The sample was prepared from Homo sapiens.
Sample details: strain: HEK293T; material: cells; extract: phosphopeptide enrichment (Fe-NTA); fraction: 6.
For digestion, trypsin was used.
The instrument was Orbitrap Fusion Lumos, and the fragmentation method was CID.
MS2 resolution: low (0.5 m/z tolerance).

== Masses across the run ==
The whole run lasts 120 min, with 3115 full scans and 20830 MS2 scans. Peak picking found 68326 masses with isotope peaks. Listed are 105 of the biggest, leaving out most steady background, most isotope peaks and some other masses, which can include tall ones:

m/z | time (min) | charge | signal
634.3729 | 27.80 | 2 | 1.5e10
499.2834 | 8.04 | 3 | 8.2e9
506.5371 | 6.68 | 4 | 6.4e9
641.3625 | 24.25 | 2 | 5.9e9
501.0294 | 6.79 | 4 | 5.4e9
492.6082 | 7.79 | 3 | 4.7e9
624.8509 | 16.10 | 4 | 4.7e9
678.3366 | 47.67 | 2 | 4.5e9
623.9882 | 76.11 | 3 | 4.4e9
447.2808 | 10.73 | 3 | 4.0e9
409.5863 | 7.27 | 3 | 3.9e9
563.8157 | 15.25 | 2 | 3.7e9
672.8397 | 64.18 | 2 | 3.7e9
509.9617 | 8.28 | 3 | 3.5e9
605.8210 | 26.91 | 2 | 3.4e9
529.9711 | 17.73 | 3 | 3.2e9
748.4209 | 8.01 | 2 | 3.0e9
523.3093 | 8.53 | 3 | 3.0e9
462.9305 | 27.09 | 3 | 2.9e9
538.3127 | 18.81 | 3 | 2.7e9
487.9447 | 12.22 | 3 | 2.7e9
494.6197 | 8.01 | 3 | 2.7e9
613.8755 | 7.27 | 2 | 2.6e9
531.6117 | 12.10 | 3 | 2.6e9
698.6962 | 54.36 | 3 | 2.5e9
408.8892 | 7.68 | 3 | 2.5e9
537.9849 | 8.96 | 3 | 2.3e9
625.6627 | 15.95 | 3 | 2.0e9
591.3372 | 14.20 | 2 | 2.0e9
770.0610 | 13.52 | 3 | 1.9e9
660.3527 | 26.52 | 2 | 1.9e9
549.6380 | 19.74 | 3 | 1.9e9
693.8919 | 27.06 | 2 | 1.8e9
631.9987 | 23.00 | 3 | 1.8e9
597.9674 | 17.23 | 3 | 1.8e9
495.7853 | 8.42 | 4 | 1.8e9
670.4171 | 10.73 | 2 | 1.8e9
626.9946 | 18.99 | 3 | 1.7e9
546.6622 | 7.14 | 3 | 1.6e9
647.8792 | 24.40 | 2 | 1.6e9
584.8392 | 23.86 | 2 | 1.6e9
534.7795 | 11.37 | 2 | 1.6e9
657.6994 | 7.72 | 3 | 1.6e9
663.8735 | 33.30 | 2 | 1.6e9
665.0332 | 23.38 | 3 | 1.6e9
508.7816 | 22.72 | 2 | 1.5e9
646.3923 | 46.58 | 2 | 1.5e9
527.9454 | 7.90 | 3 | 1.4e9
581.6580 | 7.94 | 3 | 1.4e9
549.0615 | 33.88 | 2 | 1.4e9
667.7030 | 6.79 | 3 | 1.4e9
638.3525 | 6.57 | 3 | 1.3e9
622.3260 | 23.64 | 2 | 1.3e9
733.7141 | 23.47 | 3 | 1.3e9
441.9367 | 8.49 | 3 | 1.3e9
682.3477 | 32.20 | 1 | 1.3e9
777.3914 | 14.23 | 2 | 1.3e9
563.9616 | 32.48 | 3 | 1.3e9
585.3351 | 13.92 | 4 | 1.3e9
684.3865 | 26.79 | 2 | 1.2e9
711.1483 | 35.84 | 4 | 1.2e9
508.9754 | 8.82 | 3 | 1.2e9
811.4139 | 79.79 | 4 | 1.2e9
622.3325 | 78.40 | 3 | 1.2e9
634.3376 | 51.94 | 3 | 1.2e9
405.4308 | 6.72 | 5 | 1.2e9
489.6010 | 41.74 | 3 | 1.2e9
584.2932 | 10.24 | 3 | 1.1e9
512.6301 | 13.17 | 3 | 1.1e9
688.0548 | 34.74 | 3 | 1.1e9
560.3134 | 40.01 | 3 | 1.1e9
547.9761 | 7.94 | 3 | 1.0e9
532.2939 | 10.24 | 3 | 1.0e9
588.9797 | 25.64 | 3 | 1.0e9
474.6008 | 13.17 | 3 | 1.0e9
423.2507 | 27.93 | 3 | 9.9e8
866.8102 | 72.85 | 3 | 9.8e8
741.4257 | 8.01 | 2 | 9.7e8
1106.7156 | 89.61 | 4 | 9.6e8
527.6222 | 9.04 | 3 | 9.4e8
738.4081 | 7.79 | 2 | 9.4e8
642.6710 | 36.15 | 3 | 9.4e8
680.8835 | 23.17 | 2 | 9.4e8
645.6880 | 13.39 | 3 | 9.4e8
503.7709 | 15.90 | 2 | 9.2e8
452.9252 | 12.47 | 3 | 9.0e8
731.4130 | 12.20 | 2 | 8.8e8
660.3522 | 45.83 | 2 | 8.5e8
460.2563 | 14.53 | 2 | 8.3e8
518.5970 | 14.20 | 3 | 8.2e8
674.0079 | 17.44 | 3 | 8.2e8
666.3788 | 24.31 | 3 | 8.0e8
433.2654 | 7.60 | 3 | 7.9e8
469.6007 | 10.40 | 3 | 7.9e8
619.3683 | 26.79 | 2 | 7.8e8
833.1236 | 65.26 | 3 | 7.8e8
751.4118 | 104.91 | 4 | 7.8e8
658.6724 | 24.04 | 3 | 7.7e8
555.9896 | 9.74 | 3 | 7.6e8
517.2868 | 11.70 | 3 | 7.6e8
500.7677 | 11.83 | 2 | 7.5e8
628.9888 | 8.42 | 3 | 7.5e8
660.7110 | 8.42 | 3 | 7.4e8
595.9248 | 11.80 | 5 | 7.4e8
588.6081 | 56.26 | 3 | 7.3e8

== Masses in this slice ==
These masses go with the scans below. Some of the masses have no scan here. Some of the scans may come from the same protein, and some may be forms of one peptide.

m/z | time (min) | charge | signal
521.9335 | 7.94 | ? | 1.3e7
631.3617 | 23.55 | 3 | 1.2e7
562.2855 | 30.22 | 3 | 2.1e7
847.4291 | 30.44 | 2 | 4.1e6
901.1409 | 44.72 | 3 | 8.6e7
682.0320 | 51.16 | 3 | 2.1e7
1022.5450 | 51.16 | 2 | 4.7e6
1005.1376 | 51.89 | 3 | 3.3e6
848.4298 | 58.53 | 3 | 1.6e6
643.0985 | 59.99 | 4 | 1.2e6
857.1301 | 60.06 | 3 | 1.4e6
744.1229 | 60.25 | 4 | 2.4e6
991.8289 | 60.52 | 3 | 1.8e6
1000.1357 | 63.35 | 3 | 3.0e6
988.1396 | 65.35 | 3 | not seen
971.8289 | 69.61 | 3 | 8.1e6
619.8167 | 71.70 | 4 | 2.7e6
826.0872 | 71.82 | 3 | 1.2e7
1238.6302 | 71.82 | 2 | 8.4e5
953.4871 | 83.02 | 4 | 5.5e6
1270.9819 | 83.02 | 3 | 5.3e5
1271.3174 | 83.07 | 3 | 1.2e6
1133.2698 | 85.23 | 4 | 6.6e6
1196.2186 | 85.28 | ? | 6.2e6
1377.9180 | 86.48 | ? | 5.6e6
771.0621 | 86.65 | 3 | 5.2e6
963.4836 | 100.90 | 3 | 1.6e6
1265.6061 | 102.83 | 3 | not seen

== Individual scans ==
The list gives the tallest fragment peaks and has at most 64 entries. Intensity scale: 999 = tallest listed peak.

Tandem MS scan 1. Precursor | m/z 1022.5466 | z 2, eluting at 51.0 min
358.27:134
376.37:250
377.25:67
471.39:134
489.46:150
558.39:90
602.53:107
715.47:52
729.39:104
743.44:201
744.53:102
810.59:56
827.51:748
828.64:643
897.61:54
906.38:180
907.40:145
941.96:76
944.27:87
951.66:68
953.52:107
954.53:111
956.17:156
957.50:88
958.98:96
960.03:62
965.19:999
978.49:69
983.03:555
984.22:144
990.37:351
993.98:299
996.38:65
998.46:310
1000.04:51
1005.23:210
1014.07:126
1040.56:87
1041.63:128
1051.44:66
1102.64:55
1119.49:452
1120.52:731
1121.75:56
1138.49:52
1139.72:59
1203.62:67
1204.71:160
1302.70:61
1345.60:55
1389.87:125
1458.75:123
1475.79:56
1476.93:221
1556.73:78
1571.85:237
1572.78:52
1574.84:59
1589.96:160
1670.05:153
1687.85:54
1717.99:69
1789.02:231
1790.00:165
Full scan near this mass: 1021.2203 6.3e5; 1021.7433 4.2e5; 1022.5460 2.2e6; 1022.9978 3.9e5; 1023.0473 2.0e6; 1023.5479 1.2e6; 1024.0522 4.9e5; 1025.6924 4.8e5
Peak assignments:
  376.37 y1
  489.46 y2
  602.53 y3
  827.51 y5
  1051.44 y7
  1138.49 y8
  358.27 b1
  471.39 b2
  558.39 b3
  743.44 b5
  906.38 b6
  810.59 y5-NH3
  953.52 y7-H3PO4
  1040.56 y8-H3PO4
  1203.62 y9-H3PO4
  1475.79 y12-H3PO4
  1556.73 y12-NH3
  1119.49 b9-H3PO4
  377.25 y1 M+1
  744.53 b5 M+1
Interpretation: [TMT6plex]-QISGQYSGS[Phospho]PQLLK[TMT6plex]
Confidence: 0.95
From: Dedicator of cytokinesis protein 7 (DOCK7, Q96N67)

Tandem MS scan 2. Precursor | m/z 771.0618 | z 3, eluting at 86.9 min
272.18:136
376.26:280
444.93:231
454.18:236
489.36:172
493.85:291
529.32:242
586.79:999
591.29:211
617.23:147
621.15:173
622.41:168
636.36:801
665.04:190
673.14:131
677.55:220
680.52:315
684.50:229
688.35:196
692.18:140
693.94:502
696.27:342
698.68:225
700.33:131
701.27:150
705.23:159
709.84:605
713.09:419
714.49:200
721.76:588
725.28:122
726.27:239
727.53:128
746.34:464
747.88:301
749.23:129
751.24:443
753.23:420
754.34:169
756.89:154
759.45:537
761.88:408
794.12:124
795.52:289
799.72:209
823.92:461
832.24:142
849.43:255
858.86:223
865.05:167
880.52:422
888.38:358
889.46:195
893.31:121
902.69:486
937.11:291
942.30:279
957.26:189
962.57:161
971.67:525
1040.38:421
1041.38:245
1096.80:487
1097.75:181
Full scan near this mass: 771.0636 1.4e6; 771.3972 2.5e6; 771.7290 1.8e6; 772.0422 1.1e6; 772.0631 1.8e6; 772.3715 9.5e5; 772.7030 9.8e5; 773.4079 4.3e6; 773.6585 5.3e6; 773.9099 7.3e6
Peak assignments:
  272.18 y2
  893.31 y7
  1040.38 y8
  591.29 b3
  493.85 b7++
  529.32 b8++
  586.79 b9++
  636.36 b10++
  709.84 b11++
  759.45 b12++
  823.92 b13++
  880.52 b14++
  937.11 b15++
  713.09 b17+++
  696.27 y6-H3PO4
  795.52 y7-H3PO4
  971.67 b16-H3PO4++
  454.18 b2 or y4-H3PO4
  727.53 y12++ or b5-H2O
  1041.38 y8 M+1
Interpretation: [TMT6plex]-HSHGPLQADVFVELLS[Phospho]PR
Confidence: 0.99
From: Bromodomain adjacent to zinc finger domain protein 1A (BAZ1A, Q9NRL2)

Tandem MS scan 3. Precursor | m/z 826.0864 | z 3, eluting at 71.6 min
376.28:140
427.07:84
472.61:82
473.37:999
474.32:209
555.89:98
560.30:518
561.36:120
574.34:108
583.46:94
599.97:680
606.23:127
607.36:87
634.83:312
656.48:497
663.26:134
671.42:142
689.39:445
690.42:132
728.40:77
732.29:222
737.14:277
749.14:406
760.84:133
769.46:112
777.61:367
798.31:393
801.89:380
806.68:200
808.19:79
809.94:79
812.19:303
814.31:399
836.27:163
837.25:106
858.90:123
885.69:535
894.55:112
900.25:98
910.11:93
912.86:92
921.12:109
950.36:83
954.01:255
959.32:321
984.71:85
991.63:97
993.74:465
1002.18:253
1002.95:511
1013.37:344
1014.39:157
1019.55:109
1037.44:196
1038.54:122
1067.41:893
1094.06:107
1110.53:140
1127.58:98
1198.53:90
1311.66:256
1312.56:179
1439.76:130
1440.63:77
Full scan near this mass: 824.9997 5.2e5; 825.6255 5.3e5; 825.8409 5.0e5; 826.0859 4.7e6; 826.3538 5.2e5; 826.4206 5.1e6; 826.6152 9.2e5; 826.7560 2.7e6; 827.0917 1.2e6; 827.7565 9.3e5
Peak assignments:
  376.28 y1
  473.37 y2
  560.30 y3
  689.39 y4
  1037.44 y8
  583.46 y9++
  732.29 b4
  1013.37 b7
  1127.58 b8
  1198.53 b9
  599.97 b9++
  1311.66 b10
  656.48 b10++
  1439.76 b11
  749.14 b12++
  777.61 b13++
  894.55 b15++
  959.32 b16++
  1002.95 b17++
  1019.55 y8-H2O
  574.34 y9-H2O++
  1110.53 b8-NH3
  728.40 b13-H3PO4++
  885.69 b15-H2O++
  910.11 b16-H3PO4++
  993.74 b17-H2O++
  1002.18 b18-H3PO4++
  671.42 y4-H2O or b11-H3PO4++
  900.25 b6 or y16-NH3++
  474.32 y2 M+1
  561.36 y3 M+1
  690.42 y4 M+1
  1014.39 b7 M+1
  1038.54 y8 M+1
  1312.56 b10 M+1
  1440.63 b11 M+1
Interpretation: [TMT6plex]-TYS[Phospho]APAINAIQGGSFESPK[TMT6plex]
Confidence: 0.45
Lower-ranked matches: [TMT6plex]-TY[Phospho]SAPAINAIQGGSFESPK[TMT6plex], probability 0.35; [TMT6plex]-T[Phospho]YSAPAINAIQGGSFESPK[TMT6plex], probability 0.15
Positional isomers that this scan does not fully resolve.
From: Oxysterol-binding protein-related protein 3 (OSBPL3, Q9H4L5)

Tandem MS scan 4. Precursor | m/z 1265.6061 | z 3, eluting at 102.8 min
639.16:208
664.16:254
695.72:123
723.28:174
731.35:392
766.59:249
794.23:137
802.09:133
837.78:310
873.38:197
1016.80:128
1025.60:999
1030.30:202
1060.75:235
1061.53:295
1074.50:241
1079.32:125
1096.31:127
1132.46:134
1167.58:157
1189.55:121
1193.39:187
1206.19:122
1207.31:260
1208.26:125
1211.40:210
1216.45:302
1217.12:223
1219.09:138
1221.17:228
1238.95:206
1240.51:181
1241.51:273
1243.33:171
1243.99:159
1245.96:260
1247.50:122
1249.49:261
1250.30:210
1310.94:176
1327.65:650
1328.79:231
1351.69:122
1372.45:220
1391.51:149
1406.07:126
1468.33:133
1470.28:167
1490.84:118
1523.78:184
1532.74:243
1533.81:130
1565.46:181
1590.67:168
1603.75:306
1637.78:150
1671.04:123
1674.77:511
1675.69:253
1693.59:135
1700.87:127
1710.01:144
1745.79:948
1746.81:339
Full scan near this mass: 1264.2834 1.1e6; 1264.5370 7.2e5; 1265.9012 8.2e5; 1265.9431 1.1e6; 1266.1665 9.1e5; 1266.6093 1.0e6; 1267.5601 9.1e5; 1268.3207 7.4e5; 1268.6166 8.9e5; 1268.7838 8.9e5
Peak assignments:
  1074.50 y7
  1327.65 y10
  1523.78 y12
  1637.78 y14
  1025.60 y17++
  1167.58 y21++
  731.35 b13++
  1532.74 b14
  1603.75 b15
  1745.79 b17
  873.38 b17++
  1674.77 b16 or b32++
  1533.81 b14 M+1
  1746.81 b17 M+1
Interpretation: [TMT6plex]-AASGEDSTEEALAAAAAPWEGGPVPGVDTS[Phospho]PFAK[TMT6plex]
Confidence: 0.80
Lower-ranked matches: [TMT6plex]-AASGEDSTEEALAAAAAPWEGGPVPGVDT[Phospho]SPFAK[TMT6plex], probability 0.05
Positional isomers that this scan does not fully resolve.
From: WASH complex subunit 2C (WASHC2C, Q9Y4E1)

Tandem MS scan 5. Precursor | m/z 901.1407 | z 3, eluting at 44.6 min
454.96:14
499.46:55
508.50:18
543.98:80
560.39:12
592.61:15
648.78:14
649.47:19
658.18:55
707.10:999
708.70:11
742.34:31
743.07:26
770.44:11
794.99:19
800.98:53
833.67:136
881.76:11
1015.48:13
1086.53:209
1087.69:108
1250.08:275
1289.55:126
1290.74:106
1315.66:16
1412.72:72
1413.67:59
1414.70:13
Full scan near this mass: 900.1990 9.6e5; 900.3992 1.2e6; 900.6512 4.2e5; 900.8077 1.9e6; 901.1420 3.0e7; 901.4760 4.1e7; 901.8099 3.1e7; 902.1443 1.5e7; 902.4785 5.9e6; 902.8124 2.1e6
Peak assignments: -
Interpretation: no reliable match

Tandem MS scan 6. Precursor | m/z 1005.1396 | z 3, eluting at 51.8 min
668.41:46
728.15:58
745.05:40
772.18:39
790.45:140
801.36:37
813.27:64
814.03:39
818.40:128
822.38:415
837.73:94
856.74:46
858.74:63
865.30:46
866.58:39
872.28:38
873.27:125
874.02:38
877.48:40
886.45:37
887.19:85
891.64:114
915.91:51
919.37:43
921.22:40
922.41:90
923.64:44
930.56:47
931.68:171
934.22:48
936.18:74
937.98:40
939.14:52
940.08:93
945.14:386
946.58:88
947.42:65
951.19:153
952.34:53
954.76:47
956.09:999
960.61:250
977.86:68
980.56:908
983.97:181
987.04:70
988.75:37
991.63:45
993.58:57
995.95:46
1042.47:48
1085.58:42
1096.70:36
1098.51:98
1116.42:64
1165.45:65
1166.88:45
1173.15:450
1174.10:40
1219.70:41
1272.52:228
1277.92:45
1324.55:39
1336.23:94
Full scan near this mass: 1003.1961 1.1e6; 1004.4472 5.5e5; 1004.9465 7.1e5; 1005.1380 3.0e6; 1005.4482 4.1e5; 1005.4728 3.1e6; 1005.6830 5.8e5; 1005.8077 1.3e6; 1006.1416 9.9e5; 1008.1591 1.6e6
Peak assignments:
  865.30 y7
  1165.45 y11
  668.41 y13++
  822.38 y17++
  1336.23 y26++
  818.40 b5
  946.58 y8-H2O
  983.97 y20-H2O++
  1272.52 b10-H3PO4
  790.45 a5
  1098.51 y22++ or b8-H2O
Interpretation: [TMT6plex]-LPNTYPNSSS[Phospho]PGPGGLGGSVHYATM[Oxidation]AR
Confidence: 0.70
Lower-ranked matches: [TMT6plex]-LPNTYPNSS[Phospho]SPGPGGLGGSVHYATM[Oxidation]AR, probability 0.10; [TMT6plex]-LPNTYPNS[Phospho]SSPGPGGLGGSVHYATM[Oxidation]AR, probability 0.05
Positional isomers that this scan does not fully resolve.
From: Dedicator of cytokinesis protein 7 (DOCK7, Q96N67)

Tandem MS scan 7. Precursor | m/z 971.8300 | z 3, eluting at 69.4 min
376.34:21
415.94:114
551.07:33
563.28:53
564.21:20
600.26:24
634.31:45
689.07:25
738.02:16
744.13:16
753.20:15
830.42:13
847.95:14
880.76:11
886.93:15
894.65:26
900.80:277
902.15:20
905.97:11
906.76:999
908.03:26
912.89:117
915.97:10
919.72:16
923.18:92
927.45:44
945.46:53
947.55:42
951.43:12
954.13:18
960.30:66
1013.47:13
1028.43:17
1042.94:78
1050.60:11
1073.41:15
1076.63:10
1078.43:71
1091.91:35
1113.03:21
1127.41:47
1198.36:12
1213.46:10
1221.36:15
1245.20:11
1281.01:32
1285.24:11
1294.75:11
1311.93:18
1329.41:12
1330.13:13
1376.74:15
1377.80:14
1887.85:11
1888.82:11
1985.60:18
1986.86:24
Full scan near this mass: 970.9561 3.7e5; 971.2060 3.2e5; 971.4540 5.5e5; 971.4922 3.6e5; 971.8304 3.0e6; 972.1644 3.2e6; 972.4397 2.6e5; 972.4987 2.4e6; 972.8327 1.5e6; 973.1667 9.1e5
Peak assignments:
  376.34 y1
  415.94 y3++
  1091.91 y16++
  900.80 b6
  689.07 y9-H3PO4++
  1078.43 y17-H3PO4++
  563.28 b3-H3PO4
  634.31 b4-H3PO4
  551.07 b9-H3PO4++
  564.21 b3-H3PO4 M+1
Interpretation: [TMT6plex]-TYS[Phospho]APAINAIQGGSFES[Phospho]PK[TMT6plex]K[TMT6plex]
Confidence: 0.65
Lower-ranked matches: [TMT6plex]-T[Phospho]YSAPAINAIQGGSFES[Phospho]PK[TMT6plex]K[TMT6plex], probability 0.20; [TMT6plex]-TYS[Phospho]APAINAIQGGS[Phospho]FESPK[TMT6plex]K[TMT6plex], probability 0.10
Positional isomers that this scan does not fully resolve.
From: Oxysterol-binding protein-related protein 3 (OSBPL3, Q9H4L5)

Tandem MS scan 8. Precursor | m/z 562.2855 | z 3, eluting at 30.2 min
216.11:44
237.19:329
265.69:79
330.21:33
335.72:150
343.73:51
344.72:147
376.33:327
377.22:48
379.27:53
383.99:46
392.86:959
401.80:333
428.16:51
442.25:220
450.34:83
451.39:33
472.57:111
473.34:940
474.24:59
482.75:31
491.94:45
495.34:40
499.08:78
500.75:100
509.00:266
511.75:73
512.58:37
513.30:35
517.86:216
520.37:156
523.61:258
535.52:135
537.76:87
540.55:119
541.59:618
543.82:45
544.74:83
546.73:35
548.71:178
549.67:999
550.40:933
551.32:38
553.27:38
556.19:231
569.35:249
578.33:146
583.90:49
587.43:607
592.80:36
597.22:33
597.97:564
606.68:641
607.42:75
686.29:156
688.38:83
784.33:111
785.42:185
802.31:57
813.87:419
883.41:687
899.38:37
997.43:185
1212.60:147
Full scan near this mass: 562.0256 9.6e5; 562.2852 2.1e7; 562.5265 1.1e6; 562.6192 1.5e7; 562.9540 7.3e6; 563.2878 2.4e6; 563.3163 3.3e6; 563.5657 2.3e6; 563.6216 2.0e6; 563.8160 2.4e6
Peak assignments:
  376.33 y1
  473.34 y2
  237.19 y2++
  265.69 y3++
  587.43 y4
  688.38 y5
  344.72 y5++
  401.80 y6++
  544.74 y8++
  784.33 b4
  883.41 b5
  997.43 b6
  549.67 b7++
  578.33 b8++
  1212.60 b9
  606.68 b9++
  513.30 y3-NH3
  335.72 y5-H2O++
  535.52 y8-H2O++
  686.29 b4-H3PO4
  899.38 b6-H3PO4
  450.34 b6-H3PO4++
  500.75 b7-H3PO4++
  597.97 b9-H2O++
  392.86 b4++ or y6-H2O++
  442.25 b5++ or y7-H2O++
  569.35 y4-H2O or b8-H2O++
  785.42 b5-H3PO4 or y6-NH3
  377.22 y1 M+1
  474.24 y2 M+1
Interpretation: [TMT6plex]-S[Phospho]NSWVNTGGPK[TMT6plex]
Confidence: 0.60
Lower-ranked matches: [TMT6plex]-SNS[Phospho]WVNTGGPK[TMT6plex], probability 0.40
Positional isomers that this scan does not fully resolve.
From: Dedicator of cytokinesis protein 7 (DOCK7, Q96N67)

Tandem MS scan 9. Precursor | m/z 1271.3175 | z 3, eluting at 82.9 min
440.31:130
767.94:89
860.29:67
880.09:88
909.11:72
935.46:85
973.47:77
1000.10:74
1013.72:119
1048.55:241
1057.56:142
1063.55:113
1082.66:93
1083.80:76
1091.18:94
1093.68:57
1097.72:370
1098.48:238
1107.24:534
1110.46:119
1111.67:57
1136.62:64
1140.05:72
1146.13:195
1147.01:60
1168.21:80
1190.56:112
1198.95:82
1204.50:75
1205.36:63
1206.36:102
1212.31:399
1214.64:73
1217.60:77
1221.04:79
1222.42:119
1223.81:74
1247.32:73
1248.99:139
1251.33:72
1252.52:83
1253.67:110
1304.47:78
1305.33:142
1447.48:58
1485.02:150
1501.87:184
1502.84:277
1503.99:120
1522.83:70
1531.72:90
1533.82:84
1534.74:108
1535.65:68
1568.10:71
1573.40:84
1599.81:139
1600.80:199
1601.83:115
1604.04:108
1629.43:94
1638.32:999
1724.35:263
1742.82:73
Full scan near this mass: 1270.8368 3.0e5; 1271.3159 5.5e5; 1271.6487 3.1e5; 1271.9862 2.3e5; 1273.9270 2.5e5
Peak assignments:
  440.31 y4
  1204.50 y11
  1502.84 y14
  1599.81 y15
  1091.18 y21++
  1140.05 y22++
  973.47 b7
  1110.46 b8
  1533.82 b13
  880.09 b15++
  1013.72 b18++
  1304.47 b24++
  1600.80 y16-H3PO4
  1214.64 y24-H2O++
  1097.72 b20-H2O++
  1146.13 b21-H2O++
  1501.87 y15-H3PO4 or b28-H2O++
  1205.36 y11 M+1
  1503.99 y14 M+1
  1601.83 y16-H3PO4 M+1
Interpretation: [TMT6plex]-VSGEEELHTGPPAPQGPLSVPQGLPTQSLAS[Phospho]PPAR via the M+1 peak
Confidence: 0.55
Lower-ranked matches: [TMT6plex]-VSGEEELHTGPPAPQ[Deamidated]GPLSVPQGLPTQSLAS[Phospho]PPAR, probability 0.10; [TMT6plex]-VSGEEELHTGPPAPQGPLSVPQGLPTQS[Phospho]LASPPAR via the M+1 peak, probability 0.10; [TMT6plex]-VSGEEELHTGPPAPQGPLSVPQGLPT[Phospho]QSLASPPAR via the M+1 peak, probability 0.05; none of these, probability 0.20
From: Serine/threonine-protein phosphatase 6 regulatory subunit 1 (PPP6R1, Q9UPN7)

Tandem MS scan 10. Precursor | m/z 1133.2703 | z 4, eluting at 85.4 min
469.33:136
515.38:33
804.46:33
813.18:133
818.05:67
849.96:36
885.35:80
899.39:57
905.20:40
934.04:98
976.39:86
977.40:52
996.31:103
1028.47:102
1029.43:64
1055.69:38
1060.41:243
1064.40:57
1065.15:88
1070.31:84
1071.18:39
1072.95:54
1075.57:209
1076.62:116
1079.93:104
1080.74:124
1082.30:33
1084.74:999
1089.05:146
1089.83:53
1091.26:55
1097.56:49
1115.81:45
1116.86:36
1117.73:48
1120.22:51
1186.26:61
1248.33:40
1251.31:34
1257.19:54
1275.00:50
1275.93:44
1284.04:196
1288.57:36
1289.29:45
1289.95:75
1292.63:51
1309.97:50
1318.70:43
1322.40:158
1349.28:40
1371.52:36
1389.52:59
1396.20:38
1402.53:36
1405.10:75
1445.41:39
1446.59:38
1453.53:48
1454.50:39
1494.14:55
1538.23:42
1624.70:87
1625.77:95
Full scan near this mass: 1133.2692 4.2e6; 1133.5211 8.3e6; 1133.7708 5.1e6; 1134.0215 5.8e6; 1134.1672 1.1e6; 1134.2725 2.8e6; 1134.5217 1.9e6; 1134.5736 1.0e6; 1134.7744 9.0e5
Peak assignments:
  976.39 y10
  1075.57 y11
  1624.70 y16
  813.18 y16++
  1625.77 y30++
  1322.40 y37+++
  1396.20 y27-H3PO4++
  469.33 b3-H3PO4
  1028.47 b8-H3PO4
  934.04 b15-H3PO4++
  977.40 y10 M+1
  1029.43 b8-H3PO4 M+1
  1076.62 y11 M+1
Interpretation: [TMT6plex]-AVS[Phospho]PPHLDGPPS[Phospho]PRS[Phospho]PVIGSEVFLPNSNHVASGAGEAEER
Confidence: 0.65
Lower-ranked matches: [TMT6plex]-AVS[Phospho]PPHLDGPPS[Phospho]PRSPVIGS[Phospho]EVFLPNSNHVASGAGEAEER, probability 0.10; none of these, probability 0.25
Positional isomers that this scan does not fully resolve.
From: Protein PML (PML, P29590), if the peptide is right

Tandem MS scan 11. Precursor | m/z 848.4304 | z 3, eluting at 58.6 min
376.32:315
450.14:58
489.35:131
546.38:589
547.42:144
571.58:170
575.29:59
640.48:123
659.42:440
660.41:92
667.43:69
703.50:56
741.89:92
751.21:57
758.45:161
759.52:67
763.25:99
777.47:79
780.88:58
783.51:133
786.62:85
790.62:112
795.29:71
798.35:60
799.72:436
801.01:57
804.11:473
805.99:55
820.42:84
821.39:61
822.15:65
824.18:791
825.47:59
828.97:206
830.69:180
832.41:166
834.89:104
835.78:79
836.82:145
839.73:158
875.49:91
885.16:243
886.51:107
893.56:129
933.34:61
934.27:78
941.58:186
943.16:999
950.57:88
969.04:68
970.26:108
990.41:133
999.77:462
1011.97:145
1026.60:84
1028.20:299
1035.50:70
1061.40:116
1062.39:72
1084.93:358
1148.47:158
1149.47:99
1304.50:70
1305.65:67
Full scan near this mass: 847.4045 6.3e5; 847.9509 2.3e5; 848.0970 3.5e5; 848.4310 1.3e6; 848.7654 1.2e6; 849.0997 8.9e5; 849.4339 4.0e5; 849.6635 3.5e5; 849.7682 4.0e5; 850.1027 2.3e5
Peak assignments:
  376.32 y1
  489.35 y2
  546.38 y3
  659.42 y4
  758.45 y5
  886.51 y6
  571.58 y9++
  741.89 y12++
  777.47 y13++
  834.89 y14++
  875.49 b5
  990.41 b6
  1061.40 b7
  1148.47 b8
  893.56 b14++
  943.16 b15++
  999.77 b16++
  1084.93 b18++
  1026.60 y8-H2O
  1304.50 b10-H3PO4
  820.42 b13-H2O++
  950.57 b16-H3PO4++
  1035.50 b18-H3PO4++
  1028.20 b17++ or y17-H2O++
  547.42 y3 M+1
  660.41 y4 M+1
  759.52 y5 M+1
  1062.39 b7 M+1
  1149.47 b8 M+1
  1305.65 b10-H3PO4 M+1
Interpretation: [TMT6plex]-QLM[Oxidation]EQDASSS[Phospho]PSAQVIGLK[TMT6plex]
Confidence: 0.55
Lower-ranked matches: [TMT6plex]-QLM[Oxidation]EQDASS[Phospho]SPSAQVIGLK[TMT6plex], probability 0.20; [TMT6plex]-QLM[Oxidation]EQDASSSPS[Phospho]AQVIGLK[TMT6plex], probability 0.15
Positional isomers that this scan does not fully resolve.
From: Oxysterol-binding protein-related protein 3 (OSBPL3, Q9H4L5)

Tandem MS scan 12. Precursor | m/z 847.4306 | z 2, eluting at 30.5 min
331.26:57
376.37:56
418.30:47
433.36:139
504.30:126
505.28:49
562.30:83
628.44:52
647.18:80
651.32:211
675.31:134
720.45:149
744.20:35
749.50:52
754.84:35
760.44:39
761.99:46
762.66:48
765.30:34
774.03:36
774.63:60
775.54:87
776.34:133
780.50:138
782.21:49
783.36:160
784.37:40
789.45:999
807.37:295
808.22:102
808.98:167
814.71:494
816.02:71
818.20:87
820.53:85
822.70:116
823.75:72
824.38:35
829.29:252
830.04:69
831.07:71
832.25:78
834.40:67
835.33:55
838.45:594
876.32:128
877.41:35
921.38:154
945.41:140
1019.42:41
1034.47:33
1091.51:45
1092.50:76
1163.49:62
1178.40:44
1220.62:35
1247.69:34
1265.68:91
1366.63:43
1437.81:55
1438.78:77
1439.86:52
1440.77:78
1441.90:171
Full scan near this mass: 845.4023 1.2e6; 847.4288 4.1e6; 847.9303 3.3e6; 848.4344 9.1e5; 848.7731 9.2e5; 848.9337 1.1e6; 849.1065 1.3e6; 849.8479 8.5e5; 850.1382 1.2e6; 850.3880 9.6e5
Peak assignments:
  376.37 y1
  433.36 y2
  504.30 y3
  651.32 y4
  818.20 y5
  1019.42 y7
  331.26 b1
  418.30 b2
  562.30 b4
  675.31 b5
  876.32 b7
  720.45 y5-H3PO4
  834.40 y6-H3PO4
  921.38 y7-H3PO4
  1034.47 y8-H3PO4
  1091.51 y9-H3PO4
  1178.40 y10-H3PO4
  1265.68 y11-H3PO4
  744.20 b6-H2O
  945.41 b8-H3PO4
  1092.50 b9-H3PO4
  1163.49 b10-H3PO4
  1220.62 b11-H3PO4
  647.18 a5
  838.45 parent-H2O++
  877.41 b7 M+1
Interpretation: [TMT6plex]-TSSGLSNS[Phospho]FAGK[TMT6plex]
Confidence: 0.99
From: Sentrin-specific protease 1 (SENP1, Q9P0U3)

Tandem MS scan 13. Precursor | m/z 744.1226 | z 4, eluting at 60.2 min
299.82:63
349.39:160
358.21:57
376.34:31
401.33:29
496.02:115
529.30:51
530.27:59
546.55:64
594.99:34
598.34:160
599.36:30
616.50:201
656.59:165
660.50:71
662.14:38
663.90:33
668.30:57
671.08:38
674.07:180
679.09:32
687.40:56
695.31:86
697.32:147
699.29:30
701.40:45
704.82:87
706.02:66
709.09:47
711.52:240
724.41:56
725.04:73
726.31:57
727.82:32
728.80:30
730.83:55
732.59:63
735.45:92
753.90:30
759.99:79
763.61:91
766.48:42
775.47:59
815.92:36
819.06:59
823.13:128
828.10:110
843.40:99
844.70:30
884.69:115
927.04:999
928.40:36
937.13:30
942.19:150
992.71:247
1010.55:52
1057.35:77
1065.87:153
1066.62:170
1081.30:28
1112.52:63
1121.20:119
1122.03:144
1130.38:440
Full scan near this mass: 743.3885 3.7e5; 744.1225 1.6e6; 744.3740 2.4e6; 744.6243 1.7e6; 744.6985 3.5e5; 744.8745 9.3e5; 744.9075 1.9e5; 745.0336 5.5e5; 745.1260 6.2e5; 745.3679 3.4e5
Peak assignments:
  530.27 y5
  697.32 y6
  349.39 y6++
  763.61 y11++
  828.10 y12++
  884.69 y13++
  942.19 y14++
  992.71 y15++
  1130.38 y17++
  401.33 b3
  529.30 b4
  616.50 b5
  843.40 b7
  496.02 b8++
  660.50 b11++
  725.04 b12++
  775.47 b13++
  663.90 y10-H3PO4++
  1081.30 y17-H3PO4++
  1121.20 y17-H2O++
  598.34 b5-H2O
  823.13 b14-H2O++
  1065.87 b16-H2O++ or y16++
Interpretation: [TMT6plex]-GGGQSVQFTDIETLK[TMT6plex]QES[Phospho]PNGSR
Confidence: 0.95
From: Isoform 2 of Kinesin-like protein KIF23 (KIF23, Q02241-2) (or a close relative)

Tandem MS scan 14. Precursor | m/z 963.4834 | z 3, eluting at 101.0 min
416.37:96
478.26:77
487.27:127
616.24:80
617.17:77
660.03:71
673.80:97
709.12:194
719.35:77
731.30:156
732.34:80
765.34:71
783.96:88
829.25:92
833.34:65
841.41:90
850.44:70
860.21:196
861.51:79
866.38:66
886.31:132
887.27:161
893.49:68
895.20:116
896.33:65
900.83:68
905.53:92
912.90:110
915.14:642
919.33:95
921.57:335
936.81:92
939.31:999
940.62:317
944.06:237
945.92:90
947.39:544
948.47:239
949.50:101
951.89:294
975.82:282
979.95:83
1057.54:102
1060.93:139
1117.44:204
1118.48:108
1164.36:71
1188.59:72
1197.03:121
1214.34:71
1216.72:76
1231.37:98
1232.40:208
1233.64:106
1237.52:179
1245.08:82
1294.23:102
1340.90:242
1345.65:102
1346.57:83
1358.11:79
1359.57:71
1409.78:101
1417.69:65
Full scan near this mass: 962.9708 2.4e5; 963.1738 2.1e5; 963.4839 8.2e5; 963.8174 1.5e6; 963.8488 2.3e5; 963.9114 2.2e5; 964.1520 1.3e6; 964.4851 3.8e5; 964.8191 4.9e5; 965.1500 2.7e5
Peak assignments:
  487.27 y4
  616.24 y5
  731.30 y6
  860.21 y7
  947.39 y8
  1117.44 y10
  1231.37 y11
  1359.57 y12
  975.82 y18++
  939.31 b6
  1232.40 b9
  1345.65 b10
  765.34 b12++
  886.31 b14++
  915.14 b15++
  1358.11 b23++
  841.41 b6-H3PO4
  866.38 b15-H3PO4++
  1245.08 b22-H3PO4++
  829.25 b13++ or y15++
  1237.52 b21++ or y23-H2O++
  732.34 y6 M+1
  948.47 y8 M+1
  1118.48 y10 M+1
  1346.57 b10 M+1
Interpretation: [TMT6plex]-S[Phospho]PSWTAPPVIALQNGLSEDEALQR
Confidence: 0.75
Lower-ranked matches: [TMT6plex]-SPS[Phospho]WTAPPVIALQNGLSEDEALQR, probability 0.20
Positional isomers that this scan does not fully resolve.
From: AN1-type zinc finger protein 2B (ZFAND2B, Q8WV99)

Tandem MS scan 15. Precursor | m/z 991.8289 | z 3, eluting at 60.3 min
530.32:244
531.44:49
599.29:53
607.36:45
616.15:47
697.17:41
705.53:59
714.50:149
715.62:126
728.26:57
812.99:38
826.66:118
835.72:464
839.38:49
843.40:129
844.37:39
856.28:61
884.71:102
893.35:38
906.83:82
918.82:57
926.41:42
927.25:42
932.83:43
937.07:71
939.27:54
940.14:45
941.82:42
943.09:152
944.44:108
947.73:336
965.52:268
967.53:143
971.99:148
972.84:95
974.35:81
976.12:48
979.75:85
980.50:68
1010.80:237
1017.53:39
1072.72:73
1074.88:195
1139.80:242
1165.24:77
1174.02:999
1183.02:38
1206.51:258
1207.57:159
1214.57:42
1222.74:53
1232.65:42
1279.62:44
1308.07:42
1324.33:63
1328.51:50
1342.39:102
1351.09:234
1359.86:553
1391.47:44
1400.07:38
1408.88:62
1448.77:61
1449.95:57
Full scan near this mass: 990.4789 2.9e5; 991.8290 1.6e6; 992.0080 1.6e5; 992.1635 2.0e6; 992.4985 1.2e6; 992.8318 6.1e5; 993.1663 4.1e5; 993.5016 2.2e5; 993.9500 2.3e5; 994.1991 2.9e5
Same neutral mass as scan 13, at another charge and at about the same time. The peaks in common include that scan's b7, y5, y6 and y13++.
Peak assignments:
  530.32 y5
  697.17 y6
  884.71 y13++
  843.40 b7
  1206.51 b10
  1448.77 b12
  1010.80 b15++
  1074.88 b16++
  728.26 y7-H3PO4
  607.36 y9-H3PO4++
  714.50 y11-H3PO4++
  835.72 y13-H3PO4++
  1308.07 b21-H3PO4++
  1351.09 b22-H3PO4++
  1174.02 b18-H3PO4++ or y19-H3PO4++
  531.44 y5 M+1
  844.37 b7 M+1
  1207.57 b10 M+1
  1449.95 b12 M+1
Interpretation: [TMT6plex]-GGGQSVQFTDIETLK[TMT6plex]QES[Phospho]PNGSR
Confidence: 0.95
From: Isoform 2 of Kinesin-like protein KIF23 (KIF23, Q02241-2) (or a close relative)

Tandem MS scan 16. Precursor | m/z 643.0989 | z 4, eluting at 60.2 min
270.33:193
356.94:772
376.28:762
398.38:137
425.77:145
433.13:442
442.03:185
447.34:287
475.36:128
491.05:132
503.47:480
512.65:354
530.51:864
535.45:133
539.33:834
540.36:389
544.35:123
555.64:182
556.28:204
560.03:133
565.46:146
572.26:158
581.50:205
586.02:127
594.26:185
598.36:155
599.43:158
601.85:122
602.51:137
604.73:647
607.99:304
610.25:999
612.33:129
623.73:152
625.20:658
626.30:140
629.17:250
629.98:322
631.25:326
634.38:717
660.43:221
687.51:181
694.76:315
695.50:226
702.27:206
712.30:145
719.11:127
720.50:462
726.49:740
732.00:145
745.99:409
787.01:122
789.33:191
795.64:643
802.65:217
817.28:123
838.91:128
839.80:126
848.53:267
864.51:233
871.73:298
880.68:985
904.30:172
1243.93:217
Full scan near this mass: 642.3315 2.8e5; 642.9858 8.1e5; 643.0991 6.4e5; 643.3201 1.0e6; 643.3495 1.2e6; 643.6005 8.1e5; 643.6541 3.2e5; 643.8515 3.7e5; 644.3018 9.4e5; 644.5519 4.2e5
Peak assignments:
  376.28 y1
  447.34 y2
  712.30 y5
  356.94 y5++
  425.77 b6++
  745.99 b12++
  795.64 b13++
  838.91 b14++
  598.36 y4-NH3
  695.50 y5-NH3
  398.38 y6-H3PO4++
  880.68 b15-H3PO4++
Interpretation: [TMT6plex]-LGLHVTPSNVDQVST[Phospho]PPAAK[TMT6plex]
Confidence: 0.85
Lower-ranked matches: [TMT6plex]-LGLHVTPSNVDQVS[Phospho]TPPAAK[TMT6plex], probability 0.05
Positional isomers that this scan does not fully resolve.
From: Bromodomain adjacent to zinc finger domain protein 1A (BAZ1A, Q9NRL2)

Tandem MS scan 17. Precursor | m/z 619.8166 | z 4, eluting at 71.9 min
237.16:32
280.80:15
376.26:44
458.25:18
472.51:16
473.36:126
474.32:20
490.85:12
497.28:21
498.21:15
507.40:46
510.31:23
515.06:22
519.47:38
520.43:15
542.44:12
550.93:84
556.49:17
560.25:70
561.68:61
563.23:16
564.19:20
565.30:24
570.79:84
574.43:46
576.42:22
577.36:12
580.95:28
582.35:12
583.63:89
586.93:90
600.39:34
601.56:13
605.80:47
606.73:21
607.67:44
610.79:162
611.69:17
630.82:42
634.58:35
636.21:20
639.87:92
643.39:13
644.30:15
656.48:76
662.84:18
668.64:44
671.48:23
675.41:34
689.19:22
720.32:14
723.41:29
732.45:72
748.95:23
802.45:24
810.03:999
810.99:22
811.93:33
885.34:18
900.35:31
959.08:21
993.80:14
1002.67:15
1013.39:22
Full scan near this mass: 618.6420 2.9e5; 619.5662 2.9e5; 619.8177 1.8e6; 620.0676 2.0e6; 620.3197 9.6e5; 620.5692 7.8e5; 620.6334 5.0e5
Peak assignments:
  376.26 y1
  473.36 y2
  560.25 y3
  583.63 y9++
  639.87 y10++
  675.41 y11++
  900.35 b6
  1013.39 b7
  656.48 b10++
  748.95 b12++
  959.08 b16++
  802.45 b6-H3PO4
  550.93 b9-H3PO4++
  474.32 y2 M+1
Interpretation: [TMT6plex]-TYS[Phospho]APAINAIQGGSFESPK[TMT6plex]
Confidence: 0.50
Lower-ranked matches: [TMT6plex]-T[Phospho]YSAPAINAIQGGSFESPK[TMT6plex], probability 0.45
Positional isomers that this scan does not fully resolve.
From: Oxysterol-binding protein-related protein 3 (OSBPL3, Q9H4L5)

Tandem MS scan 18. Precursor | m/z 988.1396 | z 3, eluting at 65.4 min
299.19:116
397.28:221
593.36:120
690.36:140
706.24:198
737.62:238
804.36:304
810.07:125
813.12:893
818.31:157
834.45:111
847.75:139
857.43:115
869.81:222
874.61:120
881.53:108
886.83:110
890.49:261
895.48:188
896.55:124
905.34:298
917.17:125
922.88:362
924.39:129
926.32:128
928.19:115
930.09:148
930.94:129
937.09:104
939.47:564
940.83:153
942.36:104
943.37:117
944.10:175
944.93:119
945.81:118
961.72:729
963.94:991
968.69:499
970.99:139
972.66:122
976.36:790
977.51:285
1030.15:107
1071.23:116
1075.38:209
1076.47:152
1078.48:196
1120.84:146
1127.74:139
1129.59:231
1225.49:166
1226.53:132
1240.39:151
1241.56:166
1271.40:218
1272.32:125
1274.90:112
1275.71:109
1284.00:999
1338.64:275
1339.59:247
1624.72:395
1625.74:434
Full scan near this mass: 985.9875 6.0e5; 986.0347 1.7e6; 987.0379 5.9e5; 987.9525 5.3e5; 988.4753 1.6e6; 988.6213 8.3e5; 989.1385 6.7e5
Peak assignments:
  690.36 y6
  818.31 y8
  905.34 y9
  976.36 y10
  1075.38 y11
  1624.72 y16
  813.12 y16++
  869.81 y17++
  943.37 y18++
  1284.00 y25++
  593.36 b3
  706.24 b4
  1078.48 b8
  1225.49 b9
  1338.64 b10
  881.53 b7-H3PO4
  810.07 b13-H2O++
  895.48 b15-H3PO4++
  977.51 y10 M+1
  1076.47 y11 M+1
  1226.53 b9 M+1
  1339.59 b10 M+1
  1625.74 y16 M+1
Interpretation: [TMT6plex]-S[Phospho]PVIGSEVFLPNSNHVASGAGEAEER
Confidence: 0.90
From: Protein PML (PML, P29590)

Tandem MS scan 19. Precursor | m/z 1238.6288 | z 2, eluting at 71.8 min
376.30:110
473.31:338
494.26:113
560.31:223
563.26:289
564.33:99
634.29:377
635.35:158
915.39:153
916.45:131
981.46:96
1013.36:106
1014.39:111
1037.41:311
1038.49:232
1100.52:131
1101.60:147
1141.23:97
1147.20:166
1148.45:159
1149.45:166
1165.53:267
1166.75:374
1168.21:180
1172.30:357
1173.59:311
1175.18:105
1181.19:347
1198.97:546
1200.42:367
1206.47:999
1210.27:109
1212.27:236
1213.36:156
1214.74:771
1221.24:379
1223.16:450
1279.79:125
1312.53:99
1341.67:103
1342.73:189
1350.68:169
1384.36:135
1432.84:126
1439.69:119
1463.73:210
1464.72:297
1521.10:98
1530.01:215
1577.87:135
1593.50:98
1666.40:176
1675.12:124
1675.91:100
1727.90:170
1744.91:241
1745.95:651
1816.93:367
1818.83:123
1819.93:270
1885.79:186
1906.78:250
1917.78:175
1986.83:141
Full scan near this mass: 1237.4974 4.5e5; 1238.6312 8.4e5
Peak assignments:
  376.30 y1
  473.31 y2
  560.31 y3
  1037.41 y8
  1165.53 y9
  1463.73 y12
  1744.91 y15
  494.26 b2
  1013.36 b7
  1439.69 b11
  1148.45 y9-NH3
  1727.90 y15-NH3
  563.26 b3-H3PO4
  634.29 b4-H3PO4
  915.39 b7-H3PO4
  1100.52 b9-H3PO4
  1341.67 b11-H3PO4
  1818.83 b16-H3PO4
  1986.83 b17-NH3
  564.33 b3-H3PO4 M+1
  635.35 b4-H3PO4 M+1
  1038.49 y8 M+1
Interpretation: [TMT6plex]-TYS[Phospho]APAINAIQGGSFESPK[TMT6plex]
Confidence: 0.90
Lower-ranked matches: [TMT6plex]-T[Phospho]YSAPAINAIQGGSFESPK[TMT6plex], probability 0.05
Positional isomers that this scan does not fully resolve.
From: Oxysterol-binding protein-related protein 3 (OSBPL3, Q9H4L5)

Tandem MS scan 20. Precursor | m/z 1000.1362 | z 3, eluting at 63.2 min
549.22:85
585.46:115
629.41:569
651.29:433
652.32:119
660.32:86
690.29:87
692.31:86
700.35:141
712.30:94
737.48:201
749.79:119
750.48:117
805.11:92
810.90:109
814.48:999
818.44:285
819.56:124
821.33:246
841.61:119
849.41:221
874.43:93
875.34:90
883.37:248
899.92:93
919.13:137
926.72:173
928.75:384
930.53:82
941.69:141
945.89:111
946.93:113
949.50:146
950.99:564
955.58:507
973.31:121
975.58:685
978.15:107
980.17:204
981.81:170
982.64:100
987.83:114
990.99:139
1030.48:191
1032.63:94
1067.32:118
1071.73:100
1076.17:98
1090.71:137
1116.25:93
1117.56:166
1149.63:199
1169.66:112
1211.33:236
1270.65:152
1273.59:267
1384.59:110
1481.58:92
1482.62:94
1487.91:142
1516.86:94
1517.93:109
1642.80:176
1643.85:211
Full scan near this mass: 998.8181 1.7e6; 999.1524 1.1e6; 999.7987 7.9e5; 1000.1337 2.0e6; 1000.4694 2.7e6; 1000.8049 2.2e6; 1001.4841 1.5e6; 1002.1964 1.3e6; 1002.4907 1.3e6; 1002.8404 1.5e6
Peak assignments:
  549.22 y5
  712.30 y6
  849.41 y7
  1149.63 y11
  660.32 y13++
  737.48 y15++
  814.48 y17++
  941.69 y19++
  818.44 b5
  1030.48 b7
  1117.56 b8
  1273.59 b10-H3PO4
  651.29 y13-H2O++ or y20-H2O+++
  819.56 b5 M+1
Interpretation: [TMT6plex]-LPNTYPN[Deamidated]SS[Phospho]SPGPGGLGGSVHYATMAR
Confidence: 0.50
Lower-ranked matches: [TMT6plex]-LPN[Deamidated]TYPNSS[Phospho]SPGPGGLGGSVHYATMAR, probability 0.25; [TMT6plex]-LPNTYPNSSS[Phospho]PGPGGLGGSVHYATMAR via the M+1 peak, probability 0.10; none of these, probability 0.15
From: Dedicator of cytokinesis protein 7 (DOCK7, Q96N67)

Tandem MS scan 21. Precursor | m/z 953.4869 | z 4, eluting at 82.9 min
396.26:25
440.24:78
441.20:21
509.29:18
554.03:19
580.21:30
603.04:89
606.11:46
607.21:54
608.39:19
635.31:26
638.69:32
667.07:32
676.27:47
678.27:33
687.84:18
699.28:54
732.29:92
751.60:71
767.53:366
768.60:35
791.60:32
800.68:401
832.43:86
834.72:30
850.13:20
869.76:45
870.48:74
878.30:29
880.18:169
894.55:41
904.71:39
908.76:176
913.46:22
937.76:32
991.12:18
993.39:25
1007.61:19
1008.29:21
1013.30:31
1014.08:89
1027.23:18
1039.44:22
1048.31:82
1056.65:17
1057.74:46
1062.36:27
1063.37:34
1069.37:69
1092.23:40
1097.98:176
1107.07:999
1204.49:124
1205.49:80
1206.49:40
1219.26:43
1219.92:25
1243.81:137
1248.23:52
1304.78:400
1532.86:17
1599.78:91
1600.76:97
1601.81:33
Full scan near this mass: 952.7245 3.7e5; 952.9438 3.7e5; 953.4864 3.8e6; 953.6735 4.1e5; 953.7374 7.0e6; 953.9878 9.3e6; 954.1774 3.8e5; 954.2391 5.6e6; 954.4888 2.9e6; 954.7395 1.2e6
Peak assignments:
  440.24 y4
  607.21 y5
  678.27 y6
  396.26 y7++
  878.30 y8
  1204.49 y11
  603.04 y11++
  1599.78 y15
  732.29 b12++
  767.53 b13++
  880.18 b15++
  908.76 b16++
  1107.07 b20++
  1219.26 b22++
  509.29 y5-H3PO4
  580.21 y6-H3PO4
  832.43 a6
  800.68 y15++ or y16-H3PO4++
  1048.31 b19-H2O++ or b19-NH3++
  1097.98 b20-NH3++ or b20-H2O++
  441.20 y4 M+1
  608.39 y5 M+1
  1205.49 y11 M+1
Interpretation: [TMT6plex]-VSGEEELHTGPPAPQGPLSVPQGLPTQSLAS[Phospho]PPAR
Confidence: 0.99
From: Serine/threonine-protein phosphatase 6 regulatory subunit 1 (PPP6R1, Q9UPN7)

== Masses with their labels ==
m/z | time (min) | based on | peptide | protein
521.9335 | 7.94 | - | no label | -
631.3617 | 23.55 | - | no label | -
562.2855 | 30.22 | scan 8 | [TMT6plex]-S[Phospho]NSWVNTGGPK[TMT6plex] (site uncertain) | DOCK7
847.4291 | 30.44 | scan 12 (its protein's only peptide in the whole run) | [TMT6plex]-TSSGLSNS[Phospho]FAGK[TMT6plex] | SENP1 (rests on one peptide)
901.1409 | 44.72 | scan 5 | no label | -
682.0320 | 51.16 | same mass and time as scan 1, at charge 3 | [TMT6plex]-QISGQYSGS[Phospho]PQLLK[TMT6plex] | DOCK7
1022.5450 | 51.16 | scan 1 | [TMT6plex]-QISGQYSGS[Phospho]PQLLK[TMT6plex] | DOCK7
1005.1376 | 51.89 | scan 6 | [TMT6plex]-LPNTYPNSSS[Phospho]PGPGGLGGSVHYATM[Oxidation]AR (site uncertain) | DOCK7
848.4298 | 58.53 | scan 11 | [TMT6plex]-QLM[Oxidation]EQDASSS[Phospho]PSAQVIGLK[TMT6plex] (site uncertain) | OSBPL3
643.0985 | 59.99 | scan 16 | [TMT6plex]-LGLHVTPSNVDQVST[Phospho]PPAAK[TMT6plex] (site uncertain) | BAZ1A
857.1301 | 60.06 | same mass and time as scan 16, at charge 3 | [TMT6plex]-LGLHVTPSNVDQVST[Phospho]PPAAK[TMT6plex] (site uncertain) | BAZ1A
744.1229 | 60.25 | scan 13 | [TMT6plex]-GGGQSVQFTDIETLK[TMT6plex]QES[Phospho]PNGSR | KIF23 (or a close relative)
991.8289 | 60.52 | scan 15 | [TMT6plex]-GGGQSVQFTDIETLK[TMT6plex]QES[Phospho]PNGSR | KIF23 (or a close relative)
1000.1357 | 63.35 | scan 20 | [TMT6plex]-LPNTYPN[Deamidated]SS[Phospho]SPGPGGLGGSVHYATMAR (modification uncertain) | DOCK7
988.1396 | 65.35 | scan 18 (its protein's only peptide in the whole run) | [TMT6plex]-S[Phospho]PVIGSEVFLPNSNHVASGAGEAEER | PML (rests on one peptide)
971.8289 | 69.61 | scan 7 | [TMT6plex]-TYS[Phospho]APAINAIQGGSFES[Phospho]PK[TMT6plex]K[TMT6plex] (site uncertain) | OSBPL3
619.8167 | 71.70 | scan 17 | [TMT6plex]-TYS[Phospho]APAINAIQGGSFESPK[TMT6plex] (site uncertain) | OSBPL3
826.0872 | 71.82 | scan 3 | [TMT6plex]-TYS[Phospho]APAINAIQGGSFESPK[TMT6plex] (site uncertain) | OSBPL3
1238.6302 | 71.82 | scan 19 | [TMT6plex]-TYS[Phospho]APAINAIQGGSFESPK[TMT6plex] (site uncertain) | OSBPL3
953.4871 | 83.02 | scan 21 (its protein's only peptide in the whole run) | [TMT6plex]-VSGEEELHTGPPAPQGPLSVPQGLPTQSLAS[Phospho]PPAR | PPP6R1 (rests on one peptide)
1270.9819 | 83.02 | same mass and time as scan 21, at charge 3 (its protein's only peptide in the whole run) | [TMT6plex]-VSGEEELHTGPPAPQGPLSVPQGLPTQSLAS[Phospho]PPAR | PPP6R1 (rests on one peptide)
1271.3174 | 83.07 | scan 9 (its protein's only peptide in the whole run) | [TMT6plex]-VSGEEELHTGPPAPQGPLSVPQGLPTQSLAS[Phospho]PPAR via the M+1 peak (modification uncertain) | PPP6R1 (rests on one peptide)
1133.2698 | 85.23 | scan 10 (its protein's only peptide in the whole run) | [TMT6plex]-AVS[Phospho]PPHLDGPPS[Phospho]PRS[Phospho]PVIGSEVFLPNSNHVASGAGEAEER (uncertain) | PML, if the peptide is right (rests on one peptide)
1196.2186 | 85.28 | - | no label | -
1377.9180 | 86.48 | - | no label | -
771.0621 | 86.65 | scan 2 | [TMT6plex]-HSHGPLQADVFVELLS[Phospho]PR | BAZ1A
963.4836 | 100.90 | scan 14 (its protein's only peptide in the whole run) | [TMT6plex]-S[Phospho]PSWTAPPVIALQNGLSEDEALQR (site uncertain) | ZFAND2B (rests on one peptide)
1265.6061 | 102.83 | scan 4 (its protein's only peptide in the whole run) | [TMT6plex]-AASGEDSTEEALAAAAAPWEGGPVPGVDTS[Phospho]PFAK[TMT6plex] (site uncertain) | WASHC2C (rests on one peptide)

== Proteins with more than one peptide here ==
- Scans 1, 6, 8 and 20: 3 peptides of Dedicator of cytokinesis protein 7 (DOCK7, Q96N67). These scans cover residues 22-35, 855-881 and 927-937 of its 2140 residues.
- Scans 2 and 16: 2 peptides of Bromodomain adjacent to zinc finger domain protein 1A (BAZ1A, Q9NRL2). These scans cover residues 1338-1355 and 1533-1552 of its 1556 residues.
- Scans 3, 7, 11, 17 and 19: 3 peptides of Oxysterol-binding protein-related protein 3 (OSBPL3, Q9H4L5). These scans cover residues 249-268 and 363-381 of its 887 residues.